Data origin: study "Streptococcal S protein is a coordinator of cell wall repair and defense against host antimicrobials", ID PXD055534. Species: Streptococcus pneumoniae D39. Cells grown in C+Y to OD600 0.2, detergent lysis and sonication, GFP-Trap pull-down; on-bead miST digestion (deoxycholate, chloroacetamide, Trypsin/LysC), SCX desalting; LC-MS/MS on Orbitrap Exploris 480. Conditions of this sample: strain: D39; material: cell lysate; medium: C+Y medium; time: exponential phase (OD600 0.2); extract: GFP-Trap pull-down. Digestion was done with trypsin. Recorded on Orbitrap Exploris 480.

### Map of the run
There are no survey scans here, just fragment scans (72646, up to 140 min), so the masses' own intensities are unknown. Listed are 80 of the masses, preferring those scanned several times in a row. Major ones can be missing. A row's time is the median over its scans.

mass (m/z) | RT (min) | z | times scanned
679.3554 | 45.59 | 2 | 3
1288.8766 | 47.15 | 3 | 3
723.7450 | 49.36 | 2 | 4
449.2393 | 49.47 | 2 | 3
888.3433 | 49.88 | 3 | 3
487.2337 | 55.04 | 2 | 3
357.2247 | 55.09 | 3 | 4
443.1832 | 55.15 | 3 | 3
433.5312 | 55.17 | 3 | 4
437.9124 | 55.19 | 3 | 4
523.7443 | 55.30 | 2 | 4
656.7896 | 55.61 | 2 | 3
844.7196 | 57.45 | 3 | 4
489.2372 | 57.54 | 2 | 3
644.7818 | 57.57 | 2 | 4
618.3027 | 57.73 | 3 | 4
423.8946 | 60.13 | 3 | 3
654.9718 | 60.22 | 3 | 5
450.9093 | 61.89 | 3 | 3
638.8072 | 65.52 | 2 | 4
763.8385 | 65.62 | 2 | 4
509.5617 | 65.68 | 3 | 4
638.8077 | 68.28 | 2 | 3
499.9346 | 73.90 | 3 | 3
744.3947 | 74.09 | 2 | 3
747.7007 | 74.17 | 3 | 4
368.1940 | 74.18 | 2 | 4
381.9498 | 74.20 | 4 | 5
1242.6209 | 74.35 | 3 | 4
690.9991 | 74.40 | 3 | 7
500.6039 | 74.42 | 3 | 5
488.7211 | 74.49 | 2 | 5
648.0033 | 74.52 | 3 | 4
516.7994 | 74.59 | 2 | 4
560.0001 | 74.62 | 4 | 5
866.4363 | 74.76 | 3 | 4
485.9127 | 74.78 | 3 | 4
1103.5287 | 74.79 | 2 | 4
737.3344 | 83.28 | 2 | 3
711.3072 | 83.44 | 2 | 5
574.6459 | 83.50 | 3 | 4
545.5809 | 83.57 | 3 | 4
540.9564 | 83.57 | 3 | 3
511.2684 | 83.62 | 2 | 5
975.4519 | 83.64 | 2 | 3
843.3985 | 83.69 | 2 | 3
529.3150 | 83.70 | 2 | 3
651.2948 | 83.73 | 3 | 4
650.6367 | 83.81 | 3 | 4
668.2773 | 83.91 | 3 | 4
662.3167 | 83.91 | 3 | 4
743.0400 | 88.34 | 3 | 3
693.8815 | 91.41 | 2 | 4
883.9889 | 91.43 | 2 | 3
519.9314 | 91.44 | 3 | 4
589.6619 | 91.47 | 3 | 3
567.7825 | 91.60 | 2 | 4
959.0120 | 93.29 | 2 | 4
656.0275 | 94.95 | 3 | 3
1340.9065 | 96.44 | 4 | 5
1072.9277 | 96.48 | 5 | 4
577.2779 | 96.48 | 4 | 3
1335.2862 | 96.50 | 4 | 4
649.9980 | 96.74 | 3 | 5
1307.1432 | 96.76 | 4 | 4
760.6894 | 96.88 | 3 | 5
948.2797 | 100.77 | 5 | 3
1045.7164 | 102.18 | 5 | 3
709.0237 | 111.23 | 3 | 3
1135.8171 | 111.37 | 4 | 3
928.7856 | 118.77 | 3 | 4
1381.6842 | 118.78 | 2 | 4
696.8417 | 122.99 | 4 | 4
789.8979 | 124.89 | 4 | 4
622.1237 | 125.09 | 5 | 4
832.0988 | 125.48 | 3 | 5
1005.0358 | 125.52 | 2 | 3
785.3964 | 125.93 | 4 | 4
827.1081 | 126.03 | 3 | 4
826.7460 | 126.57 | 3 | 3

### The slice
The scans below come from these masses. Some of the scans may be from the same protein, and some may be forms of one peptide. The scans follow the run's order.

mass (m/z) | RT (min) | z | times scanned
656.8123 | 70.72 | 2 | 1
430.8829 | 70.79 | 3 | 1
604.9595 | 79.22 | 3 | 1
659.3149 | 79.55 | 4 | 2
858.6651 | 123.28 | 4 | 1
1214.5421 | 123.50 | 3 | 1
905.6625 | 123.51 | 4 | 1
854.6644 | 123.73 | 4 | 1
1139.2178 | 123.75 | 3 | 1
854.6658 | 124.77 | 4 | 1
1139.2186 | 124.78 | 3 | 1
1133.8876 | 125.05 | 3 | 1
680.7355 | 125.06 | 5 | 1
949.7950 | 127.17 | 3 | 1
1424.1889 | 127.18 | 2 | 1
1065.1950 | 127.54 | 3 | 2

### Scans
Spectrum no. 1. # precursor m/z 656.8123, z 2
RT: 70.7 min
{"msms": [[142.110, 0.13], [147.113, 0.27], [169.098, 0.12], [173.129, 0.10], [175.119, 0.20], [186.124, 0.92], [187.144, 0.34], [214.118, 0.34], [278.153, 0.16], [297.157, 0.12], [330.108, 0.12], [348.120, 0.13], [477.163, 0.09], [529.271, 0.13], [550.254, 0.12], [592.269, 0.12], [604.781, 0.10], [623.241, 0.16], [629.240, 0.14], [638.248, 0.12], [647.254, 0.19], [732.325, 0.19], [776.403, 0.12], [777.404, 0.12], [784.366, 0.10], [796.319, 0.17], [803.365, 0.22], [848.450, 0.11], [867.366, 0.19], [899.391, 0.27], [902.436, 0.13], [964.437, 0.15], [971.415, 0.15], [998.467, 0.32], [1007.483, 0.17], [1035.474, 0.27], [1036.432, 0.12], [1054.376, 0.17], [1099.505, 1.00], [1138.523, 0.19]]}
Peptide call: NVTVDEVNAAMK with a sodium ion in place of a proton (+21.982 Da); the site is not settled
Probability correct: 0.90
Protein: Glyceraldehyde-3-phosphate dehydrogenase (gap, A0A0H2ZNS0)
Annotation: 147.113: y1; 186.124: a2; 214.118: b2; 278.153: y2; 297.157: b3-H2O; 550.254: y10++; 784.366: y7; 899.391: y8; 964.437: b9; 998.467: y9; 1007.483: a10; 1035.474: b10; 1099.505: y10

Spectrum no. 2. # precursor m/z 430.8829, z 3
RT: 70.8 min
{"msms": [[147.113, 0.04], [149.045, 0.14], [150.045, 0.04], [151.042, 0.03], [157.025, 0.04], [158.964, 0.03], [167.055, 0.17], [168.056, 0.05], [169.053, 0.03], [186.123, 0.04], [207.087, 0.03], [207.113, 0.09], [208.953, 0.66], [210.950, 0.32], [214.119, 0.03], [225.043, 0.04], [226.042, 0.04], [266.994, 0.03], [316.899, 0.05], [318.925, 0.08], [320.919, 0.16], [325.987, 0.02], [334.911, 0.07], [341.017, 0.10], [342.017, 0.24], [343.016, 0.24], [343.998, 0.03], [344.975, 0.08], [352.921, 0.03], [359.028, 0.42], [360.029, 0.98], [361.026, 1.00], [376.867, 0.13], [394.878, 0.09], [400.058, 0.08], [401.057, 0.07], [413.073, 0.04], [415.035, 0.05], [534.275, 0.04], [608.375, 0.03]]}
Peptide call: NVTVDEVNAAMK
Probability correct: 0.90
Protein: Glyceraldehyde-3-phosphate dehydrogenase (gap, A0A0H2ZNS0)
Annotation: 147.113: y1; 186.123: a2; 214.119: b2; 534.275: y5

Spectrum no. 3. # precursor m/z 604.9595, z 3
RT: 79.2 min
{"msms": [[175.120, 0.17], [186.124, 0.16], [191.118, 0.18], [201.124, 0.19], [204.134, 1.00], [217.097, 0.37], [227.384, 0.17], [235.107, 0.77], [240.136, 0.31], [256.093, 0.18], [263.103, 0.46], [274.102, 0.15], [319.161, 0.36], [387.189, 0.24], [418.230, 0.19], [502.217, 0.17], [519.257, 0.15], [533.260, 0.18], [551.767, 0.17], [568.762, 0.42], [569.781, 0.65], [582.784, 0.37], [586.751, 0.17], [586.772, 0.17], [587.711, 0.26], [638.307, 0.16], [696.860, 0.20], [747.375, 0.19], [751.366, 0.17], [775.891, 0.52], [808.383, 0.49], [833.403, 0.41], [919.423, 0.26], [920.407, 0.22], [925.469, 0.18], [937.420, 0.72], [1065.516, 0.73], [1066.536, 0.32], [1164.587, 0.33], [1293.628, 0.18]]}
Peptide call: FDGTVEVKEGGFEVN(+0.98)GK
Probability correct: 0.99
Protein: Glyceraldehyde-3-phosphate dehydrogenase (gap, A0A0H2ZNS0)
Annotation: 186.124: y2-H2O; 201.124: int. TV; 204.134: y2; 235.107: a2; 256.093: int. DGT-H2O; 263.103: b2; 274.102: int. DGT; 319.161: y3; 387.189: int. GTVE; 418.230: y4; 533.260: y10++; 638.307: y12-H2O++; 696.860: y13++; 747.375: y14++; 751.366: y7; 775.891: y15++; 808.383: y8; 833.403: y16++; 919.423: y9-H2O; 920.407: y9-NH3; 937.420: y9; 1065.516: y10; 1164.587: y11; 1293.628: y12

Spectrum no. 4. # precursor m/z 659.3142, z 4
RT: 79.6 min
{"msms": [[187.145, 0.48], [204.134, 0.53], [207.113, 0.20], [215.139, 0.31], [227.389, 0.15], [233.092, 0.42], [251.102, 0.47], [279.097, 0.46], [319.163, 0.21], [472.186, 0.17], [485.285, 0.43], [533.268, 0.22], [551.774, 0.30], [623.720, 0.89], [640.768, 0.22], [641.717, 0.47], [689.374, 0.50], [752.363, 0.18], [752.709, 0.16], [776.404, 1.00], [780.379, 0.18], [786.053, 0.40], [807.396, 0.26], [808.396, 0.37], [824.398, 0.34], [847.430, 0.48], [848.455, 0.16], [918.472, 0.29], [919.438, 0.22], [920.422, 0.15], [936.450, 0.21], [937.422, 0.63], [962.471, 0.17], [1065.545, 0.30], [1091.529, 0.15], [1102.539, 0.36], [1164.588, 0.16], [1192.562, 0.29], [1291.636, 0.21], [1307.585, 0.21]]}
Against scan 3, this peptide measures about 821.37 Da heavier. Recurring here: scan 3's y2, y3, y8, y9, y10++ and y11.
Peptide call: YDTTQGRFDGTVEVKEGGFEVN(+0.98)GK
Probability correct: 0.90
Protein: Glyceraldehyde-3-phosphate dehydrogenase (gap, A0A0H2ZNS0)
Annotation: 204.134: y2; 251.102: a2; 279.097: b2; 319.163: y3; 533.268: y10++; 752.363: y21+++; 786.053: y22+++; 808.396: y8; 824.398: y23+++; 937.422: y9; 1164.588: y11

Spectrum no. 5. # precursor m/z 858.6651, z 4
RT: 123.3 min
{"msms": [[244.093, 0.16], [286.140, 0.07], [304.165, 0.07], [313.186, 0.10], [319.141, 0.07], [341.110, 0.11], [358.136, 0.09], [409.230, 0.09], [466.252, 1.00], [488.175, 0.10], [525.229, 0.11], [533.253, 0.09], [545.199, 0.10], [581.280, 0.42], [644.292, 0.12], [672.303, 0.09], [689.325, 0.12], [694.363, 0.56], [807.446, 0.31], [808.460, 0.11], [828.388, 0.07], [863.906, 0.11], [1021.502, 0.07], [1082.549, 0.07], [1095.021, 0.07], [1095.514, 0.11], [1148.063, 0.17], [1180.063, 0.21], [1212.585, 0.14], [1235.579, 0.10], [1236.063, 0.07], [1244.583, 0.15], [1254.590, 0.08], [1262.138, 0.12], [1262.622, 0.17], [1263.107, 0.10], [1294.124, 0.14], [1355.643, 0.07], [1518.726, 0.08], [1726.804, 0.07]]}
Peptide call: ALQDNFGVVEGLM(+15.99)TTIHAYTGDQM(+15.99)ILDGPHR
Probability correct: 0.99
Protein: Glyceraldehyde-3-phosphate dehydrogenase (gap, A0A0H2ZNS0)
Annotation: 244.093: int. QD; 286.140: int. VEG; 304.165: int. FGV; 313.186: b3; 319.141: int. NFG; 358.136: int. QDN; 409.230: y3; 466.252: y4; 525.229: b5-NH3; 533.253: y9-NH3++; 581.280: y5; 672.303: b6-NH3; 689.325: b6; 694.363: y6; 807.446: y7; 828.388: b8-NH3; 863.906: y15++; 1021.502: y18++; 1082.549: y9; 1095.021: y19++; 1095.514: y19++ isotope; 1148.063: y21-CH4SO++; 1180.063: y21++; 1212.585: y22-CH4SO++; 1235.579: y22-H2O++; 1236.063: y22-NH3++; 1244.583: y22++; 1254.590: y11; 1294.124: y23++; 1355.643: y12; 1518.726: y13; 1726.804: y15

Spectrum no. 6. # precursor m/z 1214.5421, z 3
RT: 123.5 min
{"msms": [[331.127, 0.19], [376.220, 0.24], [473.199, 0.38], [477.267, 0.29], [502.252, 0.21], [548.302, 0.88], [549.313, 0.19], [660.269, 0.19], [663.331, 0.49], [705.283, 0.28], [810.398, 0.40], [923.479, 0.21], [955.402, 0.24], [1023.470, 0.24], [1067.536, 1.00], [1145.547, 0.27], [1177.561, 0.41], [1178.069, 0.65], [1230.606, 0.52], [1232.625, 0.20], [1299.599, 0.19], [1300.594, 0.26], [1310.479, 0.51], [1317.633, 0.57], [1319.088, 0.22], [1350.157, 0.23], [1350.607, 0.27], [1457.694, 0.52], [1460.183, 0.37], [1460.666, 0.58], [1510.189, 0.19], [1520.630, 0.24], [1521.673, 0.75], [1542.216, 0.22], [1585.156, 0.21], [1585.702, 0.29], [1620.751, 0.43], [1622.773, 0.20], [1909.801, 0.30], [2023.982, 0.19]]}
Peptide call: AASNESYGYTEDPIVSSDIVGM(+15.99)SYGSLFDATQTK with a sodium ion in place of a proton (+21.982 Da); the site is not settled
Probability correct: 0.40
Protein: Glyceraldehyde-3-phosphate dehydrogenase (gap, A0A0H2ZNS0), if the peptide is right
Annotation: 331.127: int. SNE; 376.220: y3; 473.199: b5; 477.267: y4; 548.302: y5; 663.331: y6; 705.283: b7-H2O; 810.398: y7; 923.479: y8; 1067.536: y10; 1177.561: y22++; 1178.069: y22++ isotope; 1230.606: y11; 1299.599: y24++; 1300.594: y12-NH3; 1317.633: y12; 1457.694: y14-CH4SO; 1521.673: y14; 1620.751: y15

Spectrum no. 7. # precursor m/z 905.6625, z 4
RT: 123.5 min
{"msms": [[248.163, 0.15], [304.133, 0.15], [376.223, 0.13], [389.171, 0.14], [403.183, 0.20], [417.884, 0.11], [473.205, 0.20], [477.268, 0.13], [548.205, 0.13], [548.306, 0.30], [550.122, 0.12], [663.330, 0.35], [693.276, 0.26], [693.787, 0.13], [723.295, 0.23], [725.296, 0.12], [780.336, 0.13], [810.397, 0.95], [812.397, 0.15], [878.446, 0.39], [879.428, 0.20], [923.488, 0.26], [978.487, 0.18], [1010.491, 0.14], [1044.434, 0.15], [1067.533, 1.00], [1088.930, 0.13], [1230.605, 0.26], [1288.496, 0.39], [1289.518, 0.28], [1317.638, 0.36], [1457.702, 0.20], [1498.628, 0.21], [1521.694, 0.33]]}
Peptide call: AASNESYGYTEDPIVSSDIVGM(+15.99)SYGSLFDATQTK
Probability correct: 0.90
Protein: Glyceraldehyde-3-phosphate dehydrogenase (gap, A0A0H2ZNS0)
Annotation: 248.163: y2; 304.133: int. VGM(+15.99); 376.223: y3; 389.171: int. VSSD; 403.183: int. SSDI; 473.205: b5; 477.268: y4; 548.306: y5; 663.330: y6; 723.295: b7; 810.397: y7; 923.488: y8; 1044.434: b10; 1067.533: y10; 1230.605: y11; 1288.496: b12; 1317.638: y12; 1457.702: y14-CH4SO; 1498.628: b14; 1521.694: y14

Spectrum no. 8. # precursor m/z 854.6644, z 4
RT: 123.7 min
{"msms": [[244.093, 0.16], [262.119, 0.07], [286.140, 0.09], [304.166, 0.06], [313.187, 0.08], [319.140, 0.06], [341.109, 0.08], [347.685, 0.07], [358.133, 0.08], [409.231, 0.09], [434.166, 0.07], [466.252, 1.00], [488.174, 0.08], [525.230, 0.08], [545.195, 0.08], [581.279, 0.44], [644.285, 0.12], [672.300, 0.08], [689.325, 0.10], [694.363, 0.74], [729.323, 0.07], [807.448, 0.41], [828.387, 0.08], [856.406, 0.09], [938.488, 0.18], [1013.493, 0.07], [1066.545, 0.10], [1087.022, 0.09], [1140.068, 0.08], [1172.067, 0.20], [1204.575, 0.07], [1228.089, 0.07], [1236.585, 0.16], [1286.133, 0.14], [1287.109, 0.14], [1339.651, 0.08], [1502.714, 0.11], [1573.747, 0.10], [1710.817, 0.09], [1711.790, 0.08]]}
Compared with scan 5, this peptide measures about 16.00 Da lighter. The peaks in common include that scan's b3, b6, y3, y4, y5, y6 and y7. Moved by the same mass, divided by the ion's charge: scan 5's y9 to 1066.545, y12 to 1339.651, y13 to 1502.714, y15 to 1710.817, y18++ to 1013.493.
Peptide call: ALQDNFGVVEGLM(+15.99)TTIHAYTGDQMILDGPHR
Probability correct: 0.99
Protein: Glyceraldehyde-3-phosphate dehydrogenase (gap, A0A0H2ZNS0)
Annotation: 244.093: int. QD; 262.119: int. NF; 286.140: int. VEG; 304.166: int. FGV; 313.187: b3; 319.140: int. NFG; 347.685: y6++; 358.133: int. QDN; 409.231: y3; 434.166: int. DNFG; 466.252: y4; 525.230: b5-NH3; 581.279: y5; 672.300: b6-NH3; 689.325: b6; 694.363: y6; 729.323: b7-NH3; 807.448: y7; 828.387: b8-NH3; 938.488: y8; 1013.493: y18++; 1066.545: y9; 1087.022: y19++; 1140.068: y21-CH4SO++; 1172.067: y21++; 1236.585: y22++; 1339.651: y12; 1502.714: y13; 1573.747: y14; 1710.817: y15

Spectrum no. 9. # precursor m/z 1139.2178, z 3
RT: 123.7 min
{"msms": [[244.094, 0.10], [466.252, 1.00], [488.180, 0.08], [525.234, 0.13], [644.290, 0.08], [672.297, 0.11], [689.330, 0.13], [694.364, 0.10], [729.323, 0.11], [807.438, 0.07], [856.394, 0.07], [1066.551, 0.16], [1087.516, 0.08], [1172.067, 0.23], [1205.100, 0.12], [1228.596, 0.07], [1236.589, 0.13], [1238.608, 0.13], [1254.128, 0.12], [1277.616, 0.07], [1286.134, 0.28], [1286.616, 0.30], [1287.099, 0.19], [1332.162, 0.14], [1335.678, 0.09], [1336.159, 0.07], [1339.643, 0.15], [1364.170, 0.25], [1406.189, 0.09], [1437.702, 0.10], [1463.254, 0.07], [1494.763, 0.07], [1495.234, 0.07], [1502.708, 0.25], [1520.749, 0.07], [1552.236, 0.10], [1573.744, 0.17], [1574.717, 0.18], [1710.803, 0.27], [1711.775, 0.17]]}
The same neutral mass as scan 8, in a different charge state and at about the same time. Shared peaks include that scan's y6, y9, y12, y13, y14, y15, y21++ and y22++.
Peptide call: ALQDNFGVVEGLM(+15.99)TTIHAYTGDQMILDGPHR
Probability correct: 0.99
Protein: Glyceraldehyde-3-phosphate dehydrogenase (gap, A0A0H2ZNS0)
Annotation: 244.094: int. QD; 466.252: y4; 525.234: b5-NH3; 672.297: b6-NH3; 689.330: b6; 694.364: y6; 729.323: b7-NH3; 1066.551: y9; 1172.067: y21++; 1236.589: y22++; 1238.608: y11; 1254.128: y23-CH4SO++; 1277.616: y23-NH3++; 1286.134: y23++; 1332.162: y25-CH4SO++; 1339.643: y12; 1364.170: y25++; 1437.702: y26++; 1502.708: y13; 1552.236: y28++; 1573.744: y14; 1710.803: y15

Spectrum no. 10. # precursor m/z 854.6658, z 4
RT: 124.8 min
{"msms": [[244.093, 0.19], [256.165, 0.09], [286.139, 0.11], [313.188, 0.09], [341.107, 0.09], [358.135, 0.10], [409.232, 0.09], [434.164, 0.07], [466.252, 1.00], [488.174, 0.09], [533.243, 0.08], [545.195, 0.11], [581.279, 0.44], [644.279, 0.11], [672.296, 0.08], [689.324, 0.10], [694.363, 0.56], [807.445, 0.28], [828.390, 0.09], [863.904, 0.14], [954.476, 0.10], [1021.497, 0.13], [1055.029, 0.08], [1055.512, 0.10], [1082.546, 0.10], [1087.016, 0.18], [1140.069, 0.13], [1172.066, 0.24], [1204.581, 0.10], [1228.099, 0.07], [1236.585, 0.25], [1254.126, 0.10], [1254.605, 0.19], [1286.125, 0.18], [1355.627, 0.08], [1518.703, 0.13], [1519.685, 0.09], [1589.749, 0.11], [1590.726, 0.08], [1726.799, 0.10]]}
Same neutral mass as scan 9, at another charge. A modification may sit on another residue here, which would move the fragments between the two sites. The peaks in common include scan 9's b6, y4, y6, y21++, y22++ and y23++.
Peptide call: ALQDNFGVVEGLMTTIHAYTGDQM(+15.99)ILDGPHR
Probability correct: 0.99
Protein: Glyceraldehyde-3-phosphate dehydrogenase (gap, A0A0H2ZNS0)
Annotation: 244.093: int. QD; 256.165: int. GVV; 286.139: int. VEG; 313.188: b3; 358.135: int. QDN; 409.232: y3; 434.164: int. DNFG; 466.252: y4; 581.279: y5; 672.296: b6-NH3; 689.324: b6; 694.363: y6; 807.445: y7; 828.390: b8-NH3; 863.904: y15++; 954.476: y8; 1021.497: y18++; 1055.512: b10-H2O; 1082.546: y9; 1087.016: y19++; 1140.069: y21-CH4SO++; 1172.066: y21++; 1204.581: y22-CH4SO++; 1236.585: y22++; 1254.126: y23-CH4SO++; 1254.605: y11; 1286.125: y23++; 1355.627: y12; 1518.703: y13; 1589.749: y14; 1726.799: y15

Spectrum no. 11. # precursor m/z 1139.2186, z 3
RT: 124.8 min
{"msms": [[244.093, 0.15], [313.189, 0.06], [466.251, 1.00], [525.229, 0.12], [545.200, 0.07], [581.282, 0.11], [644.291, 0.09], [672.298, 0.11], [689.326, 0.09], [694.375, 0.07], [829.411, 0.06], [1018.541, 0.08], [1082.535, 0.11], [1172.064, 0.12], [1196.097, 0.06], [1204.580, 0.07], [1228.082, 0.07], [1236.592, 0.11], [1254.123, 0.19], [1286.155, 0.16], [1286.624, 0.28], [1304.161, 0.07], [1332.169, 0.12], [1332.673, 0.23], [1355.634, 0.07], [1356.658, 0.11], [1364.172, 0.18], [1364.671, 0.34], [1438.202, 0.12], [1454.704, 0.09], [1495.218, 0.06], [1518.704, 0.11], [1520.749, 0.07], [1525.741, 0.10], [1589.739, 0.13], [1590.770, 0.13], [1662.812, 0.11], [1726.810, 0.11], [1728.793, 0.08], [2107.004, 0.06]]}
The same neutral mass as scan 10, in a different charge state and at about the same time. The peaks in common include that scan's y6, y9, y12, y13, y14, y15, y21++ and y22++.
Peptide call: ALQDNFGVVEGLMTTIHAYTGDQM(+15.99)ILDGPHR
Probability correct: 0.90
Protein: Glyceraldehyde-3-phosphate dehydrogenase (gap, A0A0H2ZNS0)
Annotation: 244.093: int. QD; 313.189: b3; 466.251: y4; 525.229: b5-NH3; 581.282: y5; 672.298: b6-NH3; 689.326: b6; 694.375: y6; 1018.541: y9-CH4SO; 1082.535: y9; 1172.064: y21++; 1228.082: y22-NH3++; 1236.592: y22++; 1332.169: y25-CH4SO++; 1332.673: y25-CH4SO++ isotope; 1355.634: y12; 1356.658: b13-H2O; 1364.172: y25++; 1364.671: y25++ isotope; 1454.704: y13-CH4SO; 1495.218: b28-H2O++; 1518.704: y13; 1525.741: y14-CH4SO; 1589.739: y14; 1662.812: y15-CH4SO; 1726.810: y15

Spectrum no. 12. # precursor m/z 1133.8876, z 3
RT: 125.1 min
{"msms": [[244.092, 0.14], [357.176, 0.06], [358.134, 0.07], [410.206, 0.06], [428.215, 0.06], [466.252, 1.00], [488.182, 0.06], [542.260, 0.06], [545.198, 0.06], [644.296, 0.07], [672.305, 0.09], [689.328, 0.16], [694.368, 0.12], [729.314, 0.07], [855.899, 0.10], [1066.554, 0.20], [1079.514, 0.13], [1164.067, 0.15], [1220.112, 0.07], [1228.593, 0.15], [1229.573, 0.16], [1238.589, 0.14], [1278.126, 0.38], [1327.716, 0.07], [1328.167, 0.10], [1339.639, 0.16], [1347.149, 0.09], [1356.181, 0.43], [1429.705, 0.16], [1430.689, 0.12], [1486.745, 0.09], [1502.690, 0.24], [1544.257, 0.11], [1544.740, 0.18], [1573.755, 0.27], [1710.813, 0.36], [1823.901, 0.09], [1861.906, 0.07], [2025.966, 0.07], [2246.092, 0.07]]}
Compared with scan 8, the neutral mass is about 15.99 Da lighter. Recurring here: that scan's b6, y4, y6, y9, y12, y13, y14 and y15. Moved by the same mass, divided by the ion's charge: that scan's y21++ to 1164.067, y22++ to 1228.593.
Peptide call: ALQDNFGVVEGLMTTIHAYTGDQMILDGPHR
Probability correct: 0.99
Protein: Glyceraldehyde-3-phosphate dehydrogenase (gap, A0A0H2ZNS0)
Annotation: 244.092: int. QD; 357.176: int. LQD; 410.206: b4-H2O; 428.215: b4; 466.252: y4; 542.260: b5; 672.305: b6-NH3; 689.328: b6; 694.368: y6; 729.314: b7-NH3; 855.899: y15++; 1066.554: y9; 1164.067: y21++; 1228.593: y22++; 1238.589: y11; 1278.126: y23++; 1339.639: y12; 1347.149: y25-H2O++; 1356.181: y25++; 1429.705: y26++; 1486.745: y27++; 1502.690: y13; 1544.257: y28++; 1544.740: b29++; 1573.755: y14; 1710.813: y15; 1823.901: y16; 2025.966: y18

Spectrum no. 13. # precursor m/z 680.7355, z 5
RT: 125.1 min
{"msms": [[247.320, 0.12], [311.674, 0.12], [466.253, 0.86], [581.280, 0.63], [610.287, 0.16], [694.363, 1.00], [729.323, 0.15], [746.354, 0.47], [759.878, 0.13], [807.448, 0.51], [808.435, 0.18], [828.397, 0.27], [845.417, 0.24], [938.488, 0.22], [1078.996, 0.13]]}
Against scan 8, this peptide measures about 15.99 Da lighter. Recurring here: that scan's y4, y5, y6, y7 and y8.
Peptide call: ALQDNFGVVEGLMTTIHAYTGDQMILDGPHR
Probability correct: 0.90
Protein: Glyceraldehyde-3-phosphate dehydrogenase (gap, A0A0H2ZNS0)
Annotation: 466.253: y4; 581.280: y5; 694.363: y6; 729.323: b7-NH3; 746.354: b7; 807.448: y7; 828.397: b8-NH3; 845.417: b8; 938.488: y8

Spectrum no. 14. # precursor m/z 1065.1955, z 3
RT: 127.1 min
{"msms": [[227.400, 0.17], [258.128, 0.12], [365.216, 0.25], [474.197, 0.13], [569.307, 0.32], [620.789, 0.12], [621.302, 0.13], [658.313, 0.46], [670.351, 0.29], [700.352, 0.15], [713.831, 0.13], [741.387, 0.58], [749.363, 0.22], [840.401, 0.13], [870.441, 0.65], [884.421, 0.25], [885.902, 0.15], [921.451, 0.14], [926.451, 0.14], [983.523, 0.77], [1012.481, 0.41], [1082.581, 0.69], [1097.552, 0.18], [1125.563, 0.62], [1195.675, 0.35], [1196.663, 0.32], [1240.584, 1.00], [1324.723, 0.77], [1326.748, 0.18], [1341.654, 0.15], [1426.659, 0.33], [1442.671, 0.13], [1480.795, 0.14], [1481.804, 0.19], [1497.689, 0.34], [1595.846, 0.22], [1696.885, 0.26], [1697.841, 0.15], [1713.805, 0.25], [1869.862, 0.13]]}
Peptide call: VSAERDPEQIDWATDGVEIVLEATGFFAK
Probability correct: 0.99
Protein: Glyceraldehyde-3-phosphate dehydrogenase (gap, A0A0H2ZNS0)
Annotation: 365.216: y3; 474.197: int. DWAT; 569.307: y5; 620.789: b11++; 658.313: b6; 670.351: y6; 713.831: b12++; 741.387: y7; 749.363: b13++; 870.441: y8; 884.421: b8; 885.902: b16++; 983.523: y9; 1012.481: b9; 1082.581: y10; 1125.563: b10; 1195.675: y11; 1240.584: b11; 1324.723: y12; 1341.654: b25++; 1426.659: b12; 1480.795: y14; 1481.804: y14 isotope; 1497.689: b13; 1595.846: y15; 1696.885: y16; 1713.805: b15; 1869.862: b17

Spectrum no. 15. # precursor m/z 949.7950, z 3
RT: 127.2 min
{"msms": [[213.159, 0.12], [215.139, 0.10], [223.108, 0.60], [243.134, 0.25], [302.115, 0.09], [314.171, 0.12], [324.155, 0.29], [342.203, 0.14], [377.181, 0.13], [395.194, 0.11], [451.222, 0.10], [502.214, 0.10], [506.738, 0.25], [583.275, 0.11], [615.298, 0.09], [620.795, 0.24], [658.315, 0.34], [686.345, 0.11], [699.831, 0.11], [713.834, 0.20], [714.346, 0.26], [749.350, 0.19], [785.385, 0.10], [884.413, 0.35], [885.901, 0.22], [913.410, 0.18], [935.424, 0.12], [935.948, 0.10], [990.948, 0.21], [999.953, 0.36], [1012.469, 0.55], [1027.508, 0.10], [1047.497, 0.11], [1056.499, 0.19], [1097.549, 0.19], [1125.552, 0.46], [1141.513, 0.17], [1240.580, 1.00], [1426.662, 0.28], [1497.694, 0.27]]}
Compared with scan 14, this peptide measures about 346.20 Da lighter. Shared peaks include scan 14's b10, b11, b11++, b12, b12++, b13, b13++ and b16++. Moved by the same mass: scan 14's y5 to 223.108 (y2 here), y6 to 324.155 (y3 here), y7 to 395.194 (y4 here).
Peptide call: VSAERDPEQIDWATDGVEIVLEATGF
Probability correct: 0.99
Protein: Glyceraldehyde-3-phosphate dehydrogenase (gap, A0A0H2ZNS0)
Annotation: 213.159: int. IV; 215.139: int. EI-CO; 223.108: y2; 243.134: int. EI; 302.115: int. DW; 314.171: int. LEA; 324.155: y3; 342.203: int. VEI; 377.181: y4-H2O; 395.194: y4; 506.738: b9++; 583.275: int. PEQID; 620.795: b11++; 658.315: b6; 713.834: b12++; 749.350: b13++; 884.413: b8; 885.901: b16++; 990.948: b18-H2O++; 999.953: b18++; 1012.469: b9; 1047.497: b19-H2O++; 1056.499: b19++; 1125.552: b10; 1240.580: b11; 1426.662: b12; 1497.694: b13

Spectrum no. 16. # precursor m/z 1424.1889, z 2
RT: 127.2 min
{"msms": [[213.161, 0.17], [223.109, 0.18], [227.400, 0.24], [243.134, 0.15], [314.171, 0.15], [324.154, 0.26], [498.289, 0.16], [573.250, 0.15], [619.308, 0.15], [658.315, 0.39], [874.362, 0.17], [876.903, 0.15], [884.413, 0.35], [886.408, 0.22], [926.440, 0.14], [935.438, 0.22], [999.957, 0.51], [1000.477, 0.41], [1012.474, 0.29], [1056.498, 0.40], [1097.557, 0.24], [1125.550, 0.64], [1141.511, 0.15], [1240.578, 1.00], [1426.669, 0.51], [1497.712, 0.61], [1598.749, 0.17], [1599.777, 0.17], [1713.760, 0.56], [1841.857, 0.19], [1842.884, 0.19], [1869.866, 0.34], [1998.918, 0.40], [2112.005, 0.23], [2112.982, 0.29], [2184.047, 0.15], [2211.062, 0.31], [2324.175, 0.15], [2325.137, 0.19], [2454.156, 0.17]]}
The same neutral mass as scan 15, in a different charge state and at about the same time. Shared peaks include scan 15's b10, b11, b12, b13, b18++, b19++, y2 and y3.
Peptide call: VSAERDPEQIDWATDGVEIVLEATGF
Probability correct: 0.99
Protein: Glyceraldehyde-3-phosphate dehydrogenase (gap, A0A0H2ZNS0)
Annotation: 213.161: int. IV; 223.109: y2; 243.134: int. EI; 314.171: int. LEA; 324.154: y3; 619.308: y6-H2O; 658.315: b6; 876.903: b16-H2O++; 884.413: b8; 926.440: b17-H2O++; 935.438: b17++; 999.957: b18++; 1012.474: b9; 1056.498: b19++; 1097.557: a10; 1125.550: b10; 1240.578: b11; 1426.669: b12; 1497.712: b13; 1598.749: b14; 1713.760: b15; 1869.866: b17; 1998.918: b18; 2112.005: b19; 2211.062: b20; 2324.175: b21

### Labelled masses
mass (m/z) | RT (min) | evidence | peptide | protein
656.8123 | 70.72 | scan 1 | NVTVDEVNAAMK and a sodium ion in place of a proton (+21.982 Da), position not fixed by the fragments | gap
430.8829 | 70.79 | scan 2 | NVTVDEVNAAMK | gap
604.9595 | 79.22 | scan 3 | FDGTVEVKEGGFEVN(+0.98)GK | gap
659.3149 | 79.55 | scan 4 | YDTTQGRFDGTVEVKEGGFEVN(+0.98)GK | gap
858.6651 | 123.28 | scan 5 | ALQDNFGVVEGLM(+15.99)TTIHAYTGDQM(+15.99)ILDGPHR | gap
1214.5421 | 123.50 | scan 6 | AASNESYGYTEDPIVSSDIVGM(+15.99)SYGSLFDATQTK, carrying a sodium ion in place of a proton (+21.982 Da) at an undetermined site (only a guess) | gap, if the peptide is right
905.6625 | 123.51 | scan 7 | AASNESYGYTEDPIVSSDIVGM(+15.99)SYGSLFDATQTK | gap
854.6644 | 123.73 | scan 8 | ALQDNFGVVEGLM(+15.99)TTIHAYTGDQMILDGPHR | gap
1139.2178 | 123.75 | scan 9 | ALQDNFGVVEGLM(+15.99)TTIHAYTGDQMILDGPHR | gap
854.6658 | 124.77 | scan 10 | ALQDNFGVVEGLMTTIHAYTGDQM(+15.99)ILDGPHR | gap
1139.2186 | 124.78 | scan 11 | ALQDNFGVVEGLMTTIHAYTGDQM(+15.99)ILDGPHR | gap
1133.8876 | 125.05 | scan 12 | ALQDNFGVVEGLMTTIHAYTGDQMILDGPHR | gap
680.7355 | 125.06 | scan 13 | ALQDNFGVVEGLMTTIHAYTGDQMILDGPHR | gap
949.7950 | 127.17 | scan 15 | VSAERDPEQIDWATDGVEIVLEATGF | gap
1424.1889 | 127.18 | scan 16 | VSAERDPEQIDWATDGVEIVLEATGF | gap
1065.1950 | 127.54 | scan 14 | VSAERDPEQIDWATDGVEIVLEATGFFAK | gap

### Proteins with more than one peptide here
- Scans 1, 2, 3, 4, 5, 7, 8, 9, 10, 11, 12, 13, 14, 15 and 16: 7 peptides of Glyceraldehyde-3-phosphate dehydrogenase (gap, A0A0H2ZNS0). These scans cover residues 47-70, 74-102, 162-192 and 252-297 of its 335 residues. Scan 6 may belong here too.